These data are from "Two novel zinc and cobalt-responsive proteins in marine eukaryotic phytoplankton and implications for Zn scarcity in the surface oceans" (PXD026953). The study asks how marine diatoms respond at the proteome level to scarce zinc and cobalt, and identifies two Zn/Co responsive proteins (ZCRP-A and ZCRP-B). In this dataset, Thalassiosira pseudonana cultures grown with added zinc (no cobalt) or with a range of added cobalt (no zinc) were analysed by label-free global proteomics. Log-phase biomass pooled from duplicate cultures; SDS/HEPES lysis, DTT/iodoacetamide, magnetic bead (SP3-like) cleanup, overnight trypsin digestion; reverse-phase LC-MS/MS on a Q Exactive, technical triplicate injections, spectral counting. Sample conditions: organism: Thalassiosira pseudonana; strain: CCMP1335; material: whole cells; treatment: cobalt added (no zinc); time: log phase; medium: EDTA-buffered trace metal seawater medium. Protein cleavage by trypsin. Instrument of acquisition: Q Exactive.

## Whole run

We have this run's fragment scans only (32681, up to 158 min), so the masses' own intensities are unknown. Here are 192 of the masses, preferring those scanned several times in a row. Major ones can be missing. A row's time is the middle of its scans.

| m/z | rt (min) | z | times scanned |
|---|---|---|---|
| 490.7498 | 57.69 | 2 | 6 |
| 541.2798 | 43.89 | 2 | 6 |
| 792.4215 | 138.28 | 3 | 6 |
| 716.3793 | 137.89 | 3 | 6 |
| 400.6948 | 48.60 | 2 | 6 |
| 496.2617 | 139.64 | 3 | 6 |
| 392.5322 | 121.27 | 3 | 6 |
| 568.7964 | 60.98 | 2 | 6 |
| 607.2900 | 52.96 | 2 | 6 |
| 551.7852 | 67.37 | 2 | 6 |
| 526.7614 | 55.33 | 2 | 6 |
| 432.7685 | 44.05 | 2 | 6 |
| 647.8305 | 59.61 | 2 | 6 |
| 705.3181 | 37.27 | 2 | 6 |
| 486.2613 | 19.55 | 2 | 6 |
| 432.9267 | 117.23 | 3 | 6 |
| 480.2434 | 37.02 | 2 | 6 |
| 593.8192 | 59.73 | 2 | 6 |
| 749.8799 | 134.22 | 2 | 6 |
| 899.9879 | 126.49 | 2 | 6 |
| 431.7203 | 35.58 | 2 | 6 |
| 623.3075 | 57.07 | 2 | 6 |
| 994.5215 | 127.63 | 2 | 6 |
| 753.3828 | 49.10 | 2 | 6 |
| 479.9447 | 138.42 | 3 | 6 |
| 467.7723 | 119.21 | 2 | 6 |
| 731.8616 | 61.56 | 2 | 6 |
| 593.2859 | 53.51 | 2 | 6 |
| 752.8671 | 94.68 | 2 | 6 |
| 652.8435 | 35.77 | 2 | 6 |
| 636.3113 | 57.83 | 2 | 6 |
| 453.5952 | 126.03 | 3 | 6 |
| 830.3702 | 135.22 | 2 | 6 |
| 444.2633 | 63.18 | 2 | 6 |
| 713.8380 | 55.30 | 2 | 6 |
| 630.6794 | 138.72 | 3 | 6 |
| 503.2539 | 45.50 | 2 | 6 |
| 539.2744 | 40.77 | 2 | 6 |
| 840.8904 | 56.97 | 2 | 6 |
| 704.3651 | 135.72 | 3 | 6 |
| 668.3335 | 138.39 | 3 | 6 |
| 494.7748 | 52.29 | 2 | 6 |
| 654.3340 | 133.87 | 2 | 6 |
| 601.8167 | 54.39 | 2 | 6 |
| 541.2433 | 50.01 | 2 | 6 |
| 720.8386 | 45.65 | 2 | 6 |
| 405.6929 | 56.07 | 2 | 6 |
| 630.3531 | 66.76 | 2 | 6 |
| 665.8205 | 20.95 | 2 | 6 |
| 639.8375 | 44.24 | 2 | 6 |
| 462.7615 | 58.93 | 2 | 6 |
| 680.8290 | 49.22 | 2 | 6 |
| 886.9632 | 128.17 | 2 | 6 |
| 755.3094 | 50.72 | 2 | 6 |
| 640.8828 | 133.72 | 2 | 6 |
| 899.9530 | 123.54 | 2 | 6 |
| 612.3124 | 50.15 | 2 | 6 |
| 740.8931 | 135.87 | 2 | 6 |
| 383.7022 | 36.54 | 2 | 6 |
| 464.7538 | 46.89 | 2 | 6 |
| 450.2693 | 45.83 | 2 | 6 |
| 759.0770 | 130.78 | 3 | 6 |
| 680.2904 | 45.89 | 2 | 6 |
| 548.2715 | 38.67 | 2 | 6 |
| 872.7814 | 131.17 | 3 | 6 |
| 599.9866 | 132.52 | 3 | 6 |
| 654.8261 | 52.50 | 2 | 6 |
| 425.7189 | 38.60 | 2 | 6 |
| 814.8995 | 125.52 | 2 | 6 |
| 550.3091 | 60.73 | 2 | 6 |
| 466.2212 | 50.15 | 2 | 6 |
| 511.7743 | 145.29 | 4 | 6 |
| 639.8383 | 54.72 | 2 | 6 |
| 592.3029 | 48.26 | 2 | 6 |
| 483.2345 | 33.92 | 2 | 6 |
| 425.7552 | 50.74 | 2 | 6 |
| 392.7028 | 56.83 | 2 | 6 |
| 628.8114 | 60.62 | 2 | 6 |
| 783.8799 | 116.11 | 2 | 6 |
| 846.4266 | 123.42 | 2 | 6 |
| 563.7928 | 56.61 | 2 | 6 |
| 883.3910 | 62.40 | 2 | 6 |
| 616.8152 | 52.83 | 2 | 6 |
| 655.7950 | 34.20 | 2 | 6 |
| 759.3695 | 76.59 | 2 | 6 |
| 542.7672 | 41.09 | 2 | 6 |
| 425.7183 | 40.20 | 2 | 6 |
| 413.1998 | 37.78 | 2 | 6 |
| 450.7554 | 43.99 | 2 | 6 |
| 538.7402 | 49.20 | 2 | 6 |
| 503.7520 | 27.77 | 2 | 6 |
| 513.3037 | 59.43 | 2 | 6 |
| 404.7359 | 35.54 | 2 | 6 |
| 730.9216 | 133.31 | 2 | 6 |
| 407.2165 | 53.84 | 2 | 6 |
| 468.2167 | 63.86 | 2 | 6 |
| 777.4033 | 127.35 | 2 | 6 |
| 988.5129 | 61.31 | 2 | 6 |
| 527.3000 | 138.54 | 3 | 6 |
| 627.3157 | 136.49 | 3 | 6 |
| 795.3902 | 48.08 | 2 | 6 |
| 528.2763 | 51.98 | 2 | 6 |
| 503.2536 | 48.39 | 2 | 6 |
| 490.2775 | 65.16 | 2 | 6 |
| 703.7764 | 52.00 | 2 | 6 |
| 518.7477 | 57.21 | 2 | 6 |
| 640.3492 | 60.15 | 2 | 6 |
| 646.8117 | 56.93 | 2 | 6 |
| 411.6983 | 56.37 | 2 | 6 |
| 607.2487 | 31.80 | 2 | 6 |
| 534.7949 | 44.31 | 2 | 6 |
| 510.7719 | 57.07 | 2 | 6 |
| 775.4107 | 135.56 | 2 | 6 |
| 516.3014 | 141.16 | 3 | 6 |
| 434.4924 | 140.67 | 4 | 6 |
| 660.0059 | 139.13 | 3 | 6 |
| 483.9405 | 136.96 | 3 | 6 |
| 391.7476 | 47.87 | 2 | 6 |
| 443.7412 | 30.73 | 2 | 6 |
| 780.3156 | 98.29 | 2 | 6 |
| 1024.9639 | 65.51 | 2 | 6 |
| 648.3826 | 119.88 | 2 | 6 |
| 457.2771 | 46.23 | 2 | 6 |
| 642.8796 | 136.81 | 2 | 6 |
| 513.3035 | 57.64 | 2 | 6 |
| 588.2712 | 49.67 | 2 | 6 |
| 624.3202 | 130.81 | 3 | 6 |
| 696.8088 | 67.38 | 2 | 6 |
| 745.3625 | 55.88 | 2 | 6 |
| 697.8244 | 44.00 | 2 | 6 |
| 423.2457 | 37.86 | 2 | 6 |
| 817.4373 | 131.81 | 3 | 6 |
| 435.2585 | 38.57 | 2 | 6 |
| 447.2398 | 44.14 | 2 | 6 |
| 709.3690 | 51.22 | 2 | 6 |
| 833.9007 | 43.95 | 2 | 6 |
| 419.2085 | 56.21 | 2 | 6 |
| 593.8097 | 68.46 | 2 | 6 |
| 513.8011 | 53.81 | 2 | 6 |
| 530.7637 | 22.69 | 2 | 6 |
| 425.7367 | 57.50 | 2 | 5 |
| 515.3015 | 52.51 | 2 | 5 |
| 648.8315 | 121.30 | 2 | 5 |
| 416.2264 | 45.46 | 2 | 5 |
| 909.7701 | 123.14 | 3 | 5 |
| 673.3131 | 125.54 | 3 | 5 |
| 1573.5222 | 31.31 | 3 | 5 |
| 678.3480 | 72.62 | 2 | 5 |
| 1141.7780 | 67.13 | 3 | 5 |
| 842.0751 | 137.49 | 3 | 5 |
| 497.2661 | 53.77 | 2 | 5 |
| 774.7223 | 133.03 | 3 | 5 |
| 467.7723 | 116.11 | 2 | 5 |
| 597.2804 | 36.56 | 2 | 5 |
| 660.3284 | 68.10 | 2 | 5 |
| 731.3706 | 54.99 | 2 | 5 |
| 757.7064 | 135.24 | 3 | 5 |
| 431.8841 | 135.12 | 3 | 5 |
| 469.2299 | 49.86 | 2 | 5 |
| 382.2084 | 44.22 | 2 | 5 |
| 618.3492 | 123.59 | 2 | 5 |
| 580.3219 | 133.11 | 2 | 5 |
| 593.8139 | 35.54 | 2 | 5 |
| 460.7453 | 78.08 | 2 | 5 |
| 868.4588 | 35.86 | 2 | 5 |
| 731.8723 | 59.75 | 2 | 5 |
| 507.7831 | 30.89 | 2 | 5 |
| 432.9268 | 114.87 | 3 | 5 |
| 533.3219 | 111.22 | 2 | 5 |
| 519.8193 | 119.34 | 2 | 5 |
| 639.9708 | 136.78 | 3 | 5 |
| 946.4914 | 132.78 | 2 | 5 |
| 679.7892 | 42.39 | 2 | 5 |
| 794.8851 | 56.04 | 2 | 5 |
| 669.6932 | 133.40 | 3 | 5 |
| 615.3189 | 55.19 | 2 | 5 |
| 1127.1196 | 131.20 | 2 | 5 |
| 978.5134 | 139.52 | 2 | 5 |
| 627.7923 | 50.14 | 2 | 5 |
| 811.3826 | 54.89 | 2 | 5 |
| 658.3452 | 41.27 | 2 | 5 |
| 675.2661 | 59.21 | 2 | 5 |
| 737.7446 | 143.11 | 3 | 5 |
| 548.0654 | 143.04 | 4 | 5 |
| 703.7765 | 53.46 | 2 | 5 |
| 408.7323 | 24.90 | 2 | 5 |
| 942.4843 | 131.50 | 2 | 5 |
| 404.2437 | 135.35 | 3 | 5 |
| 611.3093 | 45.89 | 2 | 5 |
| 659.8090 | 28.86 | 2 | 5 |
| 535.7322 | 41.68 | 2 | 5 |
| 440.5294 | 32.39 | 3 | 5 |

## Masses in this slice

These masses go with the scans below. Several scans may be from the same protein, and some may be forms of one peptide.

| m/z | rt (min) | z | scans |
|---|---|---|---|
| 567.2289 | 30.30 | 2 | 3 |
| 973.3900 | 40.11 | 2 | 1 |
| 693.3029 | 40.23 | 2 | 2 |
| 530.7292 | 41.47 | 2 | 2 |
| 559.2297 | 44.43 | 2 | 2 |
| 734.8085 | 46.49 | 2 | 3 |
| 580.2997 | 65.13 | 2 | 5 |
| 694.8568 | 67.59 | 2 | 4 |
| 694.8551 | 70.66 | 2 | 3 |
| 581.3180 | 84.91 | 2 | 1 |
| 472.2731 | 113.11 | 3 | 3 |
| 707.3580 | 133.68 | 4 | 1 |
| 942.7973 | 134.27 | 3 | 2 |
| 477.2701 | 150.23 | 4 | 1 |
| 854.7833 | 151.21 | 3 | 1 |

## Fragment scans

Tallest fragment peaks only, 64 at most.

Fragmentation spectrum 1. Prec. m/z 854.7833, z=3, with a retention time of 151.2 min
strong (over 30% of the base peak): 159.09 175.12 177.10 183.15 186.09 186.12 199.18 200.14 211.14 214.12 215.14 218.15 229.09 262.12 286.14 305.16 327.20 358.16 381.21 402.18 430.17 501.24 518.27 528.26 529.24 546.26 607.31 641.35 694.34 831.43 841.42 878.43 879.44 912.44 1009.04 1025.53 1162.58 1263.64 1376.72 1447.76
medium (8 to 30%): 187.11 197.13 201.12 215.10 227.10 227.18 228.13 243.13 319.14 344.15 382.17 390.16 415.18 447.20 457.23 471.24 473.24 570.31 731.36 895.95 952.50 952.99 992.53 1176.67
Fragment annotation:
| m/z | ion |
|---|---|
| 218.15 | y2 |
| 381.21 | y3 |
| 607.31 | y5 |
| 694.34 | y6 |
| 841.42 | y7 |
| 912.44 | y8 |
| 1025.53 | y9 |
| 1162.58 | y10 |
| 1263.64 | y11 |
| 1376.72 | y12 |
| 1447.76 | y13 |
| 831.43 | y15²⁺ |
| 895.95 | y16²⁺ |
| 952.50 | y17²⁺ |
| 1009.04 | y18²⁺ |
| 186.09 | b3 |
| 447.20 | b5 |
| 546.26 | b6 |
| 200.14 | y2-H2O |
| 201.12 | y2-NH3 |
| 430.17 | b5-NH3 |
| 528.26 | b6-H2O |
| 529.24 | b6-NH3 |
| 641.35 | b7-H2O |
| 518.27 | a6 |
| 186.12 | internal NV-CO |
| 187.11 | internal DV-CO |
| 197.13 | internal IT-H2O |
| 199.18 | internal LL-CO |
| 214.12 | internal NV |
| 215.10 | internal DV |
| 215.14 | internal IT |
| 227.10 | internal PE |
| 227.18 | internal LL |
| 243.13 | internal LE |
| 262.12 | internal FN |
| 286.14 | internal DVA |
| 319.14 | internal GFN |
| 327.20 | internal NVL |
| 358.16 | internal LED |
| 390.16 | internal PEY |
| 415.18 | internal EDVA |
| 457.23 | internal LEDV |
| 471.24 | internal LLED |
Candidate peptides:
1) AGGFNVLLEDVAITHLAFSPEYAK (prob. 0.99)

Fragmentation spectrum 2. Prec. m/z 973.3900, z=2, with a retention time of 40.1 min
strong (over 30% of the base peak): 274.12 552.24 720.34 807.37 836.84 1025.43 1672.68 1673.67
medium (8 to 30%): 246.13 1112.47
Fragment annotation:
| m/z | ion |
|---|---|
| 552.24 | y5 |
| 720.34 | y7 |
| 807.37 | y8 |
| 1112.47 | y11 |
| 836.84 | y16²⁺ |
| 274.12 | b2 |
| 246.13 | a2 |
Candidate peptides:
1) LC[Carbamidomethyl]PTDSC[Carbamidomethyl]SMSSPAGC[Carbamidomethyl]TSK (prob. 0.90)

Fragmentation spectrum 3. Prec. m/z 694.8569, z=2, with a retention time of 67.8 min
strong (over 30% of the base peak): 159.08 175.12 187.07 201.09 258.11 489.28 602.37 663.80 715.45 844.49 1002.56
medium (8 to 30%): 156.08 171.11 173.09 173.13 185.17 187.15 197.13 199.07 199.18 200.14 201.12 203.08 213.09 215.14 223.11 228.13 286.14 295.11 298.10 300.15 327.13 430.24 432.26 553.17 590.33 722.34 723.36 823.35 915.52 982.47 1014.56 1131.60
Fragment annotation:
| m/z | ion |
|---|---|
| 175.12 | y1 |
| 432.26 | y4 |
| 489.28 | y5 |
| 602.37 | y6 |
| 715.45 | y7 |
| 844.49 | y8 |
| 915.52 | y9 |
| 1002.56 | y10 |
| 1131.60 | y11 |
| 187.07 | b2 |
| 258.11 | b3 |
| 159.08 | a2 |
| 171.11 | internal IG |
| 173.09 | internal EA-CO |
| 201.09 | internal EA |
Candidate peptides:
1) GEAESAELIGSAVR (prob. 0.99)

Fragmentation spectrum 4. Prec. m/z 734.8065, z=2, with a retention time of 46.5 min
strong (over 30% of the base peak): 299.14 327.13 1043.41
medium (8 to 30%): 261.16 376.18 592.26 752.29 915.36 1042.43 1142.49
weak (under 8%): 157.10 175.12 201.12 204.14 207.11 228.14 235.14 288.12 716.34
Fragment annotation:
| m/z | ion |
|---|---|
| 204.14 | y2 |
| 261.16 | y3 |
| 376.18 | y4 |
| 592.26 | y6 |
| 752.29 | y7 |
| 915.36 | y8 |
| 1043.41 | y10 |
| 1142.49 | y11 |
| 327.13 | b2 |
| 288.12 | y6-NH3²⁺ |
| 299.14 | a2 |
| 157.10 | internal VG |
| 228.14 | internal VGA |
Candidate peptides:
1) YYVGAYC[Carbamidomethyl]SEN[Deamidated]GGK (prob. 0.99)

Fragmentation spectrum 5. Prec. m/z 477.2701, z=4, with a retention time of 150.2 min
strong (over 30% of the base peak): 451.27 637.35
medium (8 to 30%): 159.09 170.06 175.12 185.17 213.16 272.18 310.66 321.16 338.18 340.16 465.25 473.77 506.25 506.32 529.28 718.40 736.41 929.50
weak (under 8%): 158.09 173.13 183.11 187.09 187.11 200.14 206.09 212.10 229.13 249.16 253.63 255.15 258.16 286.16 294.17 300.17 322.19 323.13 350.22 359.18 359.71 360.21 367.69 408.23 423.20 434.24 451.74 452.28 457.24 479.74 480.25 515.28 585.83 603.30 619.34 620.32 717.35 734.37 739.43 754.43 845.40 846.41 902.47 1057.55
Fragment annotation:
| m/z | ion |
|---|---|
| 175.12 | y1 |
| 338.18 | y2 |
| 451.27 | y3 |
| 637.35 | y4 |
| 736.41 | y5 |
| 213.16 | b2 |
| 350.22 | b3 |
| 506.32 | b4 |
| 718.40 | b6 |
| 359.71 | b6²⁺ |
| 408.23 | b7²⁺ |
| 929.50 | b8 |
| 465.25 | b8²⁺ |
| 1057.55 | b9 |
| 529.28 | b9²⁺ |
| 585.83 | b10²⁺ |
| 158.09 | y1-NH3 |
| 321.16 | y2-NH3 |
| 434.24 | y3-NH3 |
| 619.34 | y4-H2O |
| 620.32 | y4-NH3 |
| 310.66 | y4-NH3²⁺ |
| 185.17 | a2 |
| 212.10 | internal PN |
| 258.16 | internal VW-CO |
| 272.18 | internal WI-CO |
| 286.16 | internal VW |
| 294.17 | internal HR |
| 300.17 | internal WI |
| 340.16 | internal PNQ |
| 506.25 | internal HRPD |
| 159.09 | imm W |
Candidate peptides:
1) VLHRPDPNQLVWIYR (prob. 0.90)

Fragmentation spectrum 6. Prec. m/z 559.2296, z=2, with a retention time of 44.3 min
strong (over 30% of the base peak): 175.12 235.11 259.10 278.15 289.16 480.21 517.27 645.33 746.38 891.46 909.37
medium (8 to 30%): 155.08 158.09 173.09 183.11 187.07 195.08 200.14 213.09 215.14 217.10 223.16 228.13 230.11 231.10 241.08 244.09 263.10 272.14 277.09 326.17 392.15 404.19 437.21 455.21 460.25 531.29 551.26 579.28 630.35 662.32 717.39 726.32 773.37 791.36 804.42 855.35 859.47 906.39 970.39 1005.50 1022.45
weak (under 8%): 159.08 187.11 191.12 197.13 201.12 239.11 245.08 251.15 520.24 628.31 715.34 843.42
Fragment annotation:
| m/z | ion |
|---|---|
| 278.15 | y2 |
| 480.21 | y4 |
| 579.28 | y5 |
| 726.32 | y6 |
| 855.35 | y7 |
| 970.39 | y8 |
| 263.10 | b2 |
| 392.15 | b3 |
| 662.32 | y6-CH4SO |
| 791.36 | y7-CH4SO |
| 906.39 | y8-CH4SO |
| 235.11 | a2 |
Candidate peptides:
1) FDEM[Oxidation]VSDMK (prob. 0.99)

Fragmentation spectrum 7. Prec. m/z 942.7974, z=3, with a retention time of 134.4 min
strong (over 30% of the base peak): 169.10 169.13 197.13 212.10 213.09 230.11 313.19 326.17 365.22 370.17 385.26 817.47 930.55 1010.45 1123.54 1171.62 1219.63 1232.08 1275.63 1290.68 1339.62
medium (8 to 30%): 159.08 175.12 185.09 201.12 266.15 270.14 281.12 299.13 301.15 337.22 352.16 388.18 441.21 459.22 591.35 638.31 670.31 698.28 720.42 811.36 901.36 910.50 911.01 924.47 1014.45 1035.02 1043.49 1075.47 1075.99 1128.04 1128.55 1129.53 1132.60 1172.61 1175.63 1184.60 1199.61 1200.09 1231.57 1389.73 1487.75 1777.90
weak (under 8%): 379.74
Fragment annotation:
| m/z | ion |
|---|---|
| 175.12 | y1 |
| 385.26 | y3 |
| 720.42 | y6 |
| 817.47 | y7 |
| 930.55 | y8 |
| 1132.60 | y10 |
| 1219.63 | y11 |
| 1290.68 | y12 |
| 1389.73 | y13 |
| 1777.90 | y17 |
| 1035.02 | y19²⁺ |
| 1128.04 | y21²⁺ |
| 1184.60 | y22²⁺ |
| 159.08 | b2 |
| 230.11 | b3 |
| 388.18 | b5 |
| 459.22 | b6 |
| 212.10 | b3-H2O |
| 299.13 | b4-H2O |
| 370.17 | b5-H2O |
| 441.21 | b6-H2O |
| 301.15 | internal ASAA |
| 326.17 | internal DLP |
| 1128.55 | y21²⁺ isotope |
Candidate peptides:
1) ASASAALDAYQSATEVASSDLPPTHPIR (prob. 0.99)

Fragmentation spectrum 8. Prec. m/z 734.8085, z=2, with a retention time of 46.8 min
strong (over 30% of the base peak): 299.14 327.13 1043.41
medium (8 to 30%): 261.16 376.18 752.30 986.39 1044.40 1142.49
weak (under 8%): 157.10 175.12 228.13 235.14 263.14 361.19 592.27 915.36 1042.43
The same precursor as scan 4 and at about the same time. Shared peaks include scan 4's b2, y3, y4, y6, y7, y8, y10 and y11.
Fragment annotation:
| m/z | ion |
|---|---|
| 261.16 | y3 |
| 376.18 | y4 |
| 592.27 | y6 |
| 752.30 | y7 |
| 915.36 | y8 |
| 986.39 | y9 |
| 1043.41 | y10 |
| 1142.49 | y11 |
| 327.13 | b2 |
| 299.14 | a2 |
| 157.10 | internal VG |
| 228.13 | internal VGA |
| 235.14 | internal YV-CO |
| 263.14 | internal YV |
Candidate peptides:
1) YYVGAYC[Carbamidomethyl]SEN[Deamidated]GGK (prob. 0.99)

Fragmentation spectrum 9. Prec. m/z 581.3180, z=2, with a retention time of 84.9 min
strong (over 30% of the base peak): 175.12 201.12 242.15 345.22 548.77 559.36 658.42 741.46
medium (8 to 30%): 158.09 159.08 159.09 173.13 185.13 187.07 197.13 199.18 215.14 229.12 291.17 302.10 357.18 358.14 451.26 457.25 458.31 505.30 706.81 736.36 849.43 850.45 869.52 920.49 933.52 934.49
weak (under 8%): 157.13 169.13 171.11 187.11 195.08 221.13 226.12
Fragment annotation:
| m/z | ion |
|---|---|
| 175.12 | y1 |
| 345.22 | y3 |
| 458.31 | y4 |
| 559.36 | y5 |
| 658.42 | y6 |
| 933.52 | y8 |
| 229.12 | b2 |
| 357.18 | b3 |
| 158.09 | y1-NH3 |
| 741.46 | y7-CH4SO |
| 869.52 | y8-CH4SO |
| 201.12 | a2 |
| 171.11 | internal IG |
| 197.13 | internal TI-H2O |
| 215.14 | internal TI |
| 242.15 | internal LQ |
Candidate peptides:
1) DLQM[Oxidation]VTIGIR (prob. 0.99)

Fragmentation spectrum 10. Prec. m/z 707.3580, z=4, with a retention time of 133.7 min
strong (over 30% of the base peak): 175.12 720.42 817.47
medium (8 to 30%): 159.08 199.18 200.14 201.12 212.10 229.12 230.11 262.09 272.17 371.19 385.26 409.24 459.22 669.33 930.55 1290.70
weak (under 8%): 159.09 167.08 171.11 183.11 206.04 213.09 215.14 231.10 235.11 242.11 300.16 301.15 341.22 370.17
The same neutral mass as scan 7, at another charge. The peaks in common include that scan's b3, b6, y1, y3, y6, y7, y8 and y12.
Fragment annotation:
| m/z | ion |
|---|---|
| 175.12 | y1 |
| 385.26 | y3 |
| 720.42 | y6 |
| 817.47 | y7 |
| 409.24 | y7²⁺ |
| 930.55 | y8 |
| 1290.70 | y12 |
| 159.08 | b2 |
| 230.11 | b3 |
| 459.22 | b6 |
| 212.10 | b3-H2O |
| 370.17 | b5-H2O |
| 669.33 | b8-H2O |
| 171.11 | internal VA |
| 201.12 | internal LD-CO |
| 213.09 | internal TE-H2O |
| 229.12 | internal LD |
| 231.10 | internal TE |
| 235.11 | internal AY |
| 300.16 | internal ALD |
| 301.15 | internal ASAA |
| 371.19 | internal AALD |
Candidate peptides:
1) ASASAALDAYQSATEVASSDLPPTHPIR (prob. 0.90)

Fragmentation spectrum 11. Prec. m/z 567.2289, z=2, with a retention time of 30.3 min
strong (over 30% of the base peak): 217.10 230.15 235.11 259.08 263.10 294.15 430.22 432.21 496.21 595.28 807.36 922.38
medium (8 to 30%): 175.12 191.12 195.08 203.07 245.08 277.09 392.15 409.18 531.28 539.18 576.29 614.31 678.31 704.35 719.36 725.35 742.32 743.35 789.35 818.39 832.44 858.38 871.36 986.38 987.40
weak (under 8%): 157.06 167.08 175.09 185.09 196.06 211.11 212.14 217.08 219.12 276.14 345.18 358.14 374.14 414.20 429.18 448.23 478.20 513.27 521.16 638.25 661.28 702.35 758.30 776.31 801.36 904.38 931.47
Relative to scan 6, the neutral mass is about 16.00 Da heavier. Shared peaks include scan 6's b2 and b3. Shifted by that mass: that scan's y2 to 294.15, y4 to 496.21, y5 to 595.28, y6 to 742.32, y7 to 871.36.
Fragment annotation:
| m/z | ion |
|---|---|
| 294.15 | y2 |
| 409.18 | y3 |
| 496.21 | y4 |
| 595.28 | y5 |
| 742.32 | y6 |
| 871.36 | y7 |
| 986.38 | y8 |
| 263.10 | b2 |
| 392.15 | b3 |
| 539.18 | b4 |
| 638.25 | b5 |
| 230.15 | y2-CH4SO |
| 276.14 | y2-H2O |
| 345.18 | y3-CH4SO |
| 432.21 | y4-CH4SO |
| 478.20 | y4-H2O |
| 531.28 | y5-CH4SO |
| 678.31 | y6-CH4SO |
| 807.36 | y7-CH4SO |
| 922.38 | y8-CH4SO |
| 374.14 | b3-H2O |
| 521.16 | b4-H2O |
| 661.28 | b6-CH4SO |
| 235.11 | a2 |
| 203.07 | internal SD |
| 217.08 | internal DE-CO |
| 245.08 | internal DE |
| 259.08 | internal EM[Oxidation]-H2O |
| 277.09 | internal EM[Oxidation] |
Candidate peptides:
1) FDEM[Oxidation]VSDM[Oxidation]K (prob. 0.99)

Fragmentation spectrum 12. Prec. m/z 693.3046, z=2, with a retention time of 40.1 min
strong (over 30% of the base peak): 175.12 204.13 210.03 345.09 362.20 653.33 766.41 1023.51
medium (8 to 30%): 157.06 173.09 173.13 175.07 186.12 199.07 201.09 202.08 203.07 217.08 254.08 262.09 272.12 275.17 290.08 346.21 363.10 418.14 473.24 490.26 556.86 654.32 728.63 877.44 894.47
Fragment annotation:
| m/z | ion |
|---|---|
| 204.13 | y2 |
| 275.17 | y3 |
| 362.20 | y4 |
| 490.26 | y5 |
| 653.33 | y6 |
| 766.41 | y7 |
| 894.47 | y8 |
| 1023.51 | y9 |
| 203.07 | b2 |
| 363.10 | b3 |
| 186.12 | y2-H2O |
| 473.24 | y5-NH3 |
| 877.44 | y8-NH3 |
| 345.09 | b3-H2O |
| 175.07 | a2 |
| 262.09 | internal C[Carbamidomethyl]E-CO |
| 290.08 | internal C[Carbamidomethyl]E |
| 418.14 | internal C[Carbamidomethyl]EQ |
Candidate peptides:
1) DSC[Carbamidomethyl]EQLYQSAGK (prob. 0.99)

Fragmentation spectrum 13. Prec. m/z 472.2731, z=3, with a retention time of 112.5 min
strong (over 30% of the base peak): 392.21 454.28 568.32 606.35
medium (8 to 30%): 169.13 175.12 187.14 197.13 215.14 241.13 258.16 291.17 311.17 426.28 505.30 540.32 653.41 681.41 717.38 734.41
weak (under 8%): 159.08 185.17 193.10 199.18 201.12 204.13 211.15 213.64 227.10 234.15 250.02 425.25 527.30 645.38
Fragment annotation:
| m/z | ion |
|---|---|
| 234.15 | y2 |
| 291.17 | y3 |
| 392.21 | y4 |
| 505.30 | y5 |
| 606.35 | y6 |
| 734.41 | y7 |
| 258.16 | b2 |
| 454.28 | b4 |
| 568.32 | b5 |
| 681.41 | b6 |
| 717.38 | y7-NH3 |
| 241.13 | b2-NH3 |
| 426.28 | a4 |
| 540.32 | a5 |
| 653.41 | a6 |
| 159.08 | internal TG |
| 169.13 | internal PV-CO |
| 187.14 | internal TL-CO |
| 197.13 | internal PV |
| 215.14 | internal TL |
| 311.17 | internal PVN |
Candidate peptides:
1) TRPVNLQTLTGSK (prob. 0.99)

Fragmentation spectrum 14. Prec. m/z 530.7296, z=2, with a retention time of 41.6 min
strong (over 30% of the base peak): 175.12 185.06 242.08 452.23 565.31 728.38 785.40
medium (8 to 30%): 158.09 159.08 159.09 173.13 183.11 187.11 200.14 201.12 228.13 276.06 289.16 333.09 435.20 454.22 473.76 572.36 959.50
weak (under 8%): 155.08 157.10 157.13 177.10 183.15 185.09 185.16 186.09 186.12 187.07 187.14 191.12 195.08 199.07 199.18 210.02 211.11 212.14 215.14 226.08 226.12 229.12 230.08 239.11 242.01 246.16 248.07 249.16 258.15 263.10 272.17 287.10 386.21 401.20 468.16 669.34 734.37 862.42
Fragment annotation:
| m/z | ion |
|---|---|
| 175.12 | y1 |
| 289.16 | y2 |
| 452.23 | y3 |
| 565.31 | y4 |
| 728.38 | y5 |
| 785.40 | y6 |
| 276.06 | b2 |
| 333.09 | b3 |
| 158.09 | y1-NH3 |
| 435.20 | y3-NH3 |
| 248.07 | a2 |
Candidate peptides:
1) DC[Carbamidomethyl]GYIYNR (prob. 0.99)

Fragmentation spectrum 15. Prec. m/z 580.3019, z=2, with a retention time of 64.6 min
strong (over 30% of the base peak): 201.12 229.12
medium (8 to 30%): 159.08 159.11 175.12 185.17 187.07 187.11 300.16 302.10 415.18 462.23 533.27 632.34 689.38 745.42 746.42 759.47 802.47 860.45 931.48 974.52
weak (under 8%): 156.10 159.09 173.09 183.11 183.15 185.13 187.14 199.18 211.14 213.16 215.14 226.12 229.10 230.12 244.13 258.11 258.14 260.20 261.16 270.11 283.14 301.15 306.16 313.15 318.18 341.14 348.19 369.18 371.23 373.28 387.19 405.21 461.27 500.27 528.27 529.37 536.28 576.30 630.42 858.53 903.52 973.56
Fragment annotation:
| m/z | ion |
|---|---|
| 261.16 | y2 |
| 318.18 | y3 |
| 405.21 | y4 |
| 462.23 | y5 |
| 533.27 | y6 |
| 632.34 | y7 |
| 745.42 | y8 |
| 860.45 | y9 |
| 931.48 | y10 |
| 229.12 | b2 |
| 300.16 | b3 |
| 415.18 | b4 |
| 528.27 | b5 |
| 244.13 | y2-NH3 |
| 301.15 | y3-NH3 |
| 201.12 | a2 |
| 387.19 | a4 |
| 500.27 | a5 |
| 159.08 | internal AD-CO |
| 185.13 | internal IA |
| 185.17 | internal IV-CO |
| 187.07 | internal AD |
| 213.16 | internal IV |
Candidate peptides:
1) DIADIVAGSGNK (prob. 0.99)

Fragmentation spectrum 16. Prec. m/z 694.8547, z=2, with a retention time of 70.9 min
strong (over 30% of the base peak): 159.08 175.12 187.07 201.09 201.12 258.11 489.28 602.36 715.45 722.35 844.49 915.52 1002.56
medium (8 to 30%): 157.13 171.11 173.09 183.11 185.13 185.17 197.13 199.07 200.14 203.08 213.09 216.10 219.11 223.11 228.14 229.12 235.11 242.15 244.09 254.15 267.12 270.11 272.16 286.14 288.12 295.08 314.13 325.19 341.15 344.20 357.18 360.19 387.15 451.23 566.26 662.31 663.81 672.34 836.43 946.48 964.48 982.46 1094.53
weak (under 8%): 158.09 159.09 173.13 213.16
Same precursor as scan 3, but 3 min later. Shared peaks include scan 3's b3, y1, y5, y6, y7, y8, y9 and y10.
Fragment annotation:
| m/z | ion |
|---|---|
| 175.12 | y1 |
| 489.28 | y5 |
| 602.36 | y6 |
| 715.45 | y7 |
| 844.49 | y8 |
| 915.52 | y9 |
| 1002.56 | y10 |
| 187.07 | b2 |
| 258.11 | b3 |
| 387.15 | b4 |
| 158.09 | y1-NH3 |
| 159.08 | a2 |
| 171.11 | internal IG |
| 173.09 | internal EA-CO |
| 201.09 | internal EA |
| 216.10 | internal GSA |
| 270.11 | internal AES-H2O |
| 288.12 | internal AES |
Candidate peptides:
1) GEAESAELIGSAVR (prob. 0.99)

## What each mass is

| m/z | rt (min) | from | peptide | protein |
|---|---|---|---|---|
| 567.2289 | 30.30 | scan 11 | FDEM[Oxidation]VSDM[Oxidation]K | 14-3-3-like protein (B8BX06) |
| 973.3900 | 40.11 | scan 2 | LC[Carbamidomethyl]PTDSC[Carbamidomethyl]SMSSPAGC[Carbamidomethyl]TSK | a variant or close relative of Uncharacterized protein (B8CBQ9) |
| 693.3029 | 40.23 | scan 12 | DSC[Carbamidomethyl]EQLYQSAGK | a variant or close relative of Uncharacterized protein (B8CBQ9) |
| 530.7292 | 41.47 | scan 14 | DC[Carbamidomethyl]GYIYNR | Rubredoxin-like domain-containing protein (B8BU96) |
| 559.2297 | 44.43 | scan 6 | FDEM[Oxidation]VSDMK | 14-3-3-like protein (B8BX06) |
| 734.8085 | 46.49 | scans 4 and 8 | YYVGAYC[Carbamidomethyl]SEN[Deamidated]GGK | Uncharacterized protein (B8CBQ9) |
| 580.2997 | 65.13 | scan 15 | DIADIVAGSGNK | Prohibitin (B8BS69) |
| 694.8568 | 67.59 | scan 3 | GEAESAELIGSAVR | Prohibitin (B8BS69) |
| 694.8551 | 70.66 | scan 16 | GEAESAELIGSAVR | Prohibitin (B8BS69) |
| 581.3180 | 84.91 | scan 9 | DLQM[Oxidation]VTIGIR | Prohibitin (B8BS69) |
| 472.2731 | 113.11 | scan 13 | TRPVNLQTLTGSK | Prohibitin (B8BS69) |
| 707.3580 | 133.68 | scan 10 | ASASAALDAYQSATEVASSDLPPTHPIR | 14-3-3-like protein (B8BX06) |
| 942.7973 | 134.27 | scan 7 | ASASAALDAYQSATEVASSDLPPTHPIR | 14-3-3-like protein (B8BX06) |
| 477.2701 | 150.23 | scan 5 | VLHRPDPNQLVWIYR | Prohibitin (B8BS69) |
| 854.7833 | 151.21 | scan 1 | AGGFNVLLEDVAITHLAFSPEYAK | Prohibitin (B8BS69) |

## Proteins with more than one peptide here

- Scans 1, 3, 5, 9, 13, 15 and 16: 6 peptides of Prohibitin (THAPSDRAFT_17349, B8BS69, Thalassiosira pseudonana). These scans cover residues 62-99, 149-172, 207-220 and 236-247 of its 258 residues.
- Scans 2, 4, 8 and 12: 3 peptides of Uncharacterized protein (THAPSDRAFT_24711, B8CBQ9, Thalassiosira pseudonana) or of its close relatives.
- Scans 6, 7, 10 and 11: 2 peptides of 14-3-3-like protein (THAPSDRAFT_26146, B8BX06, Thalassiosira pseudonana). These scans cover residues 19-27 and 138-165 of its 247 residues.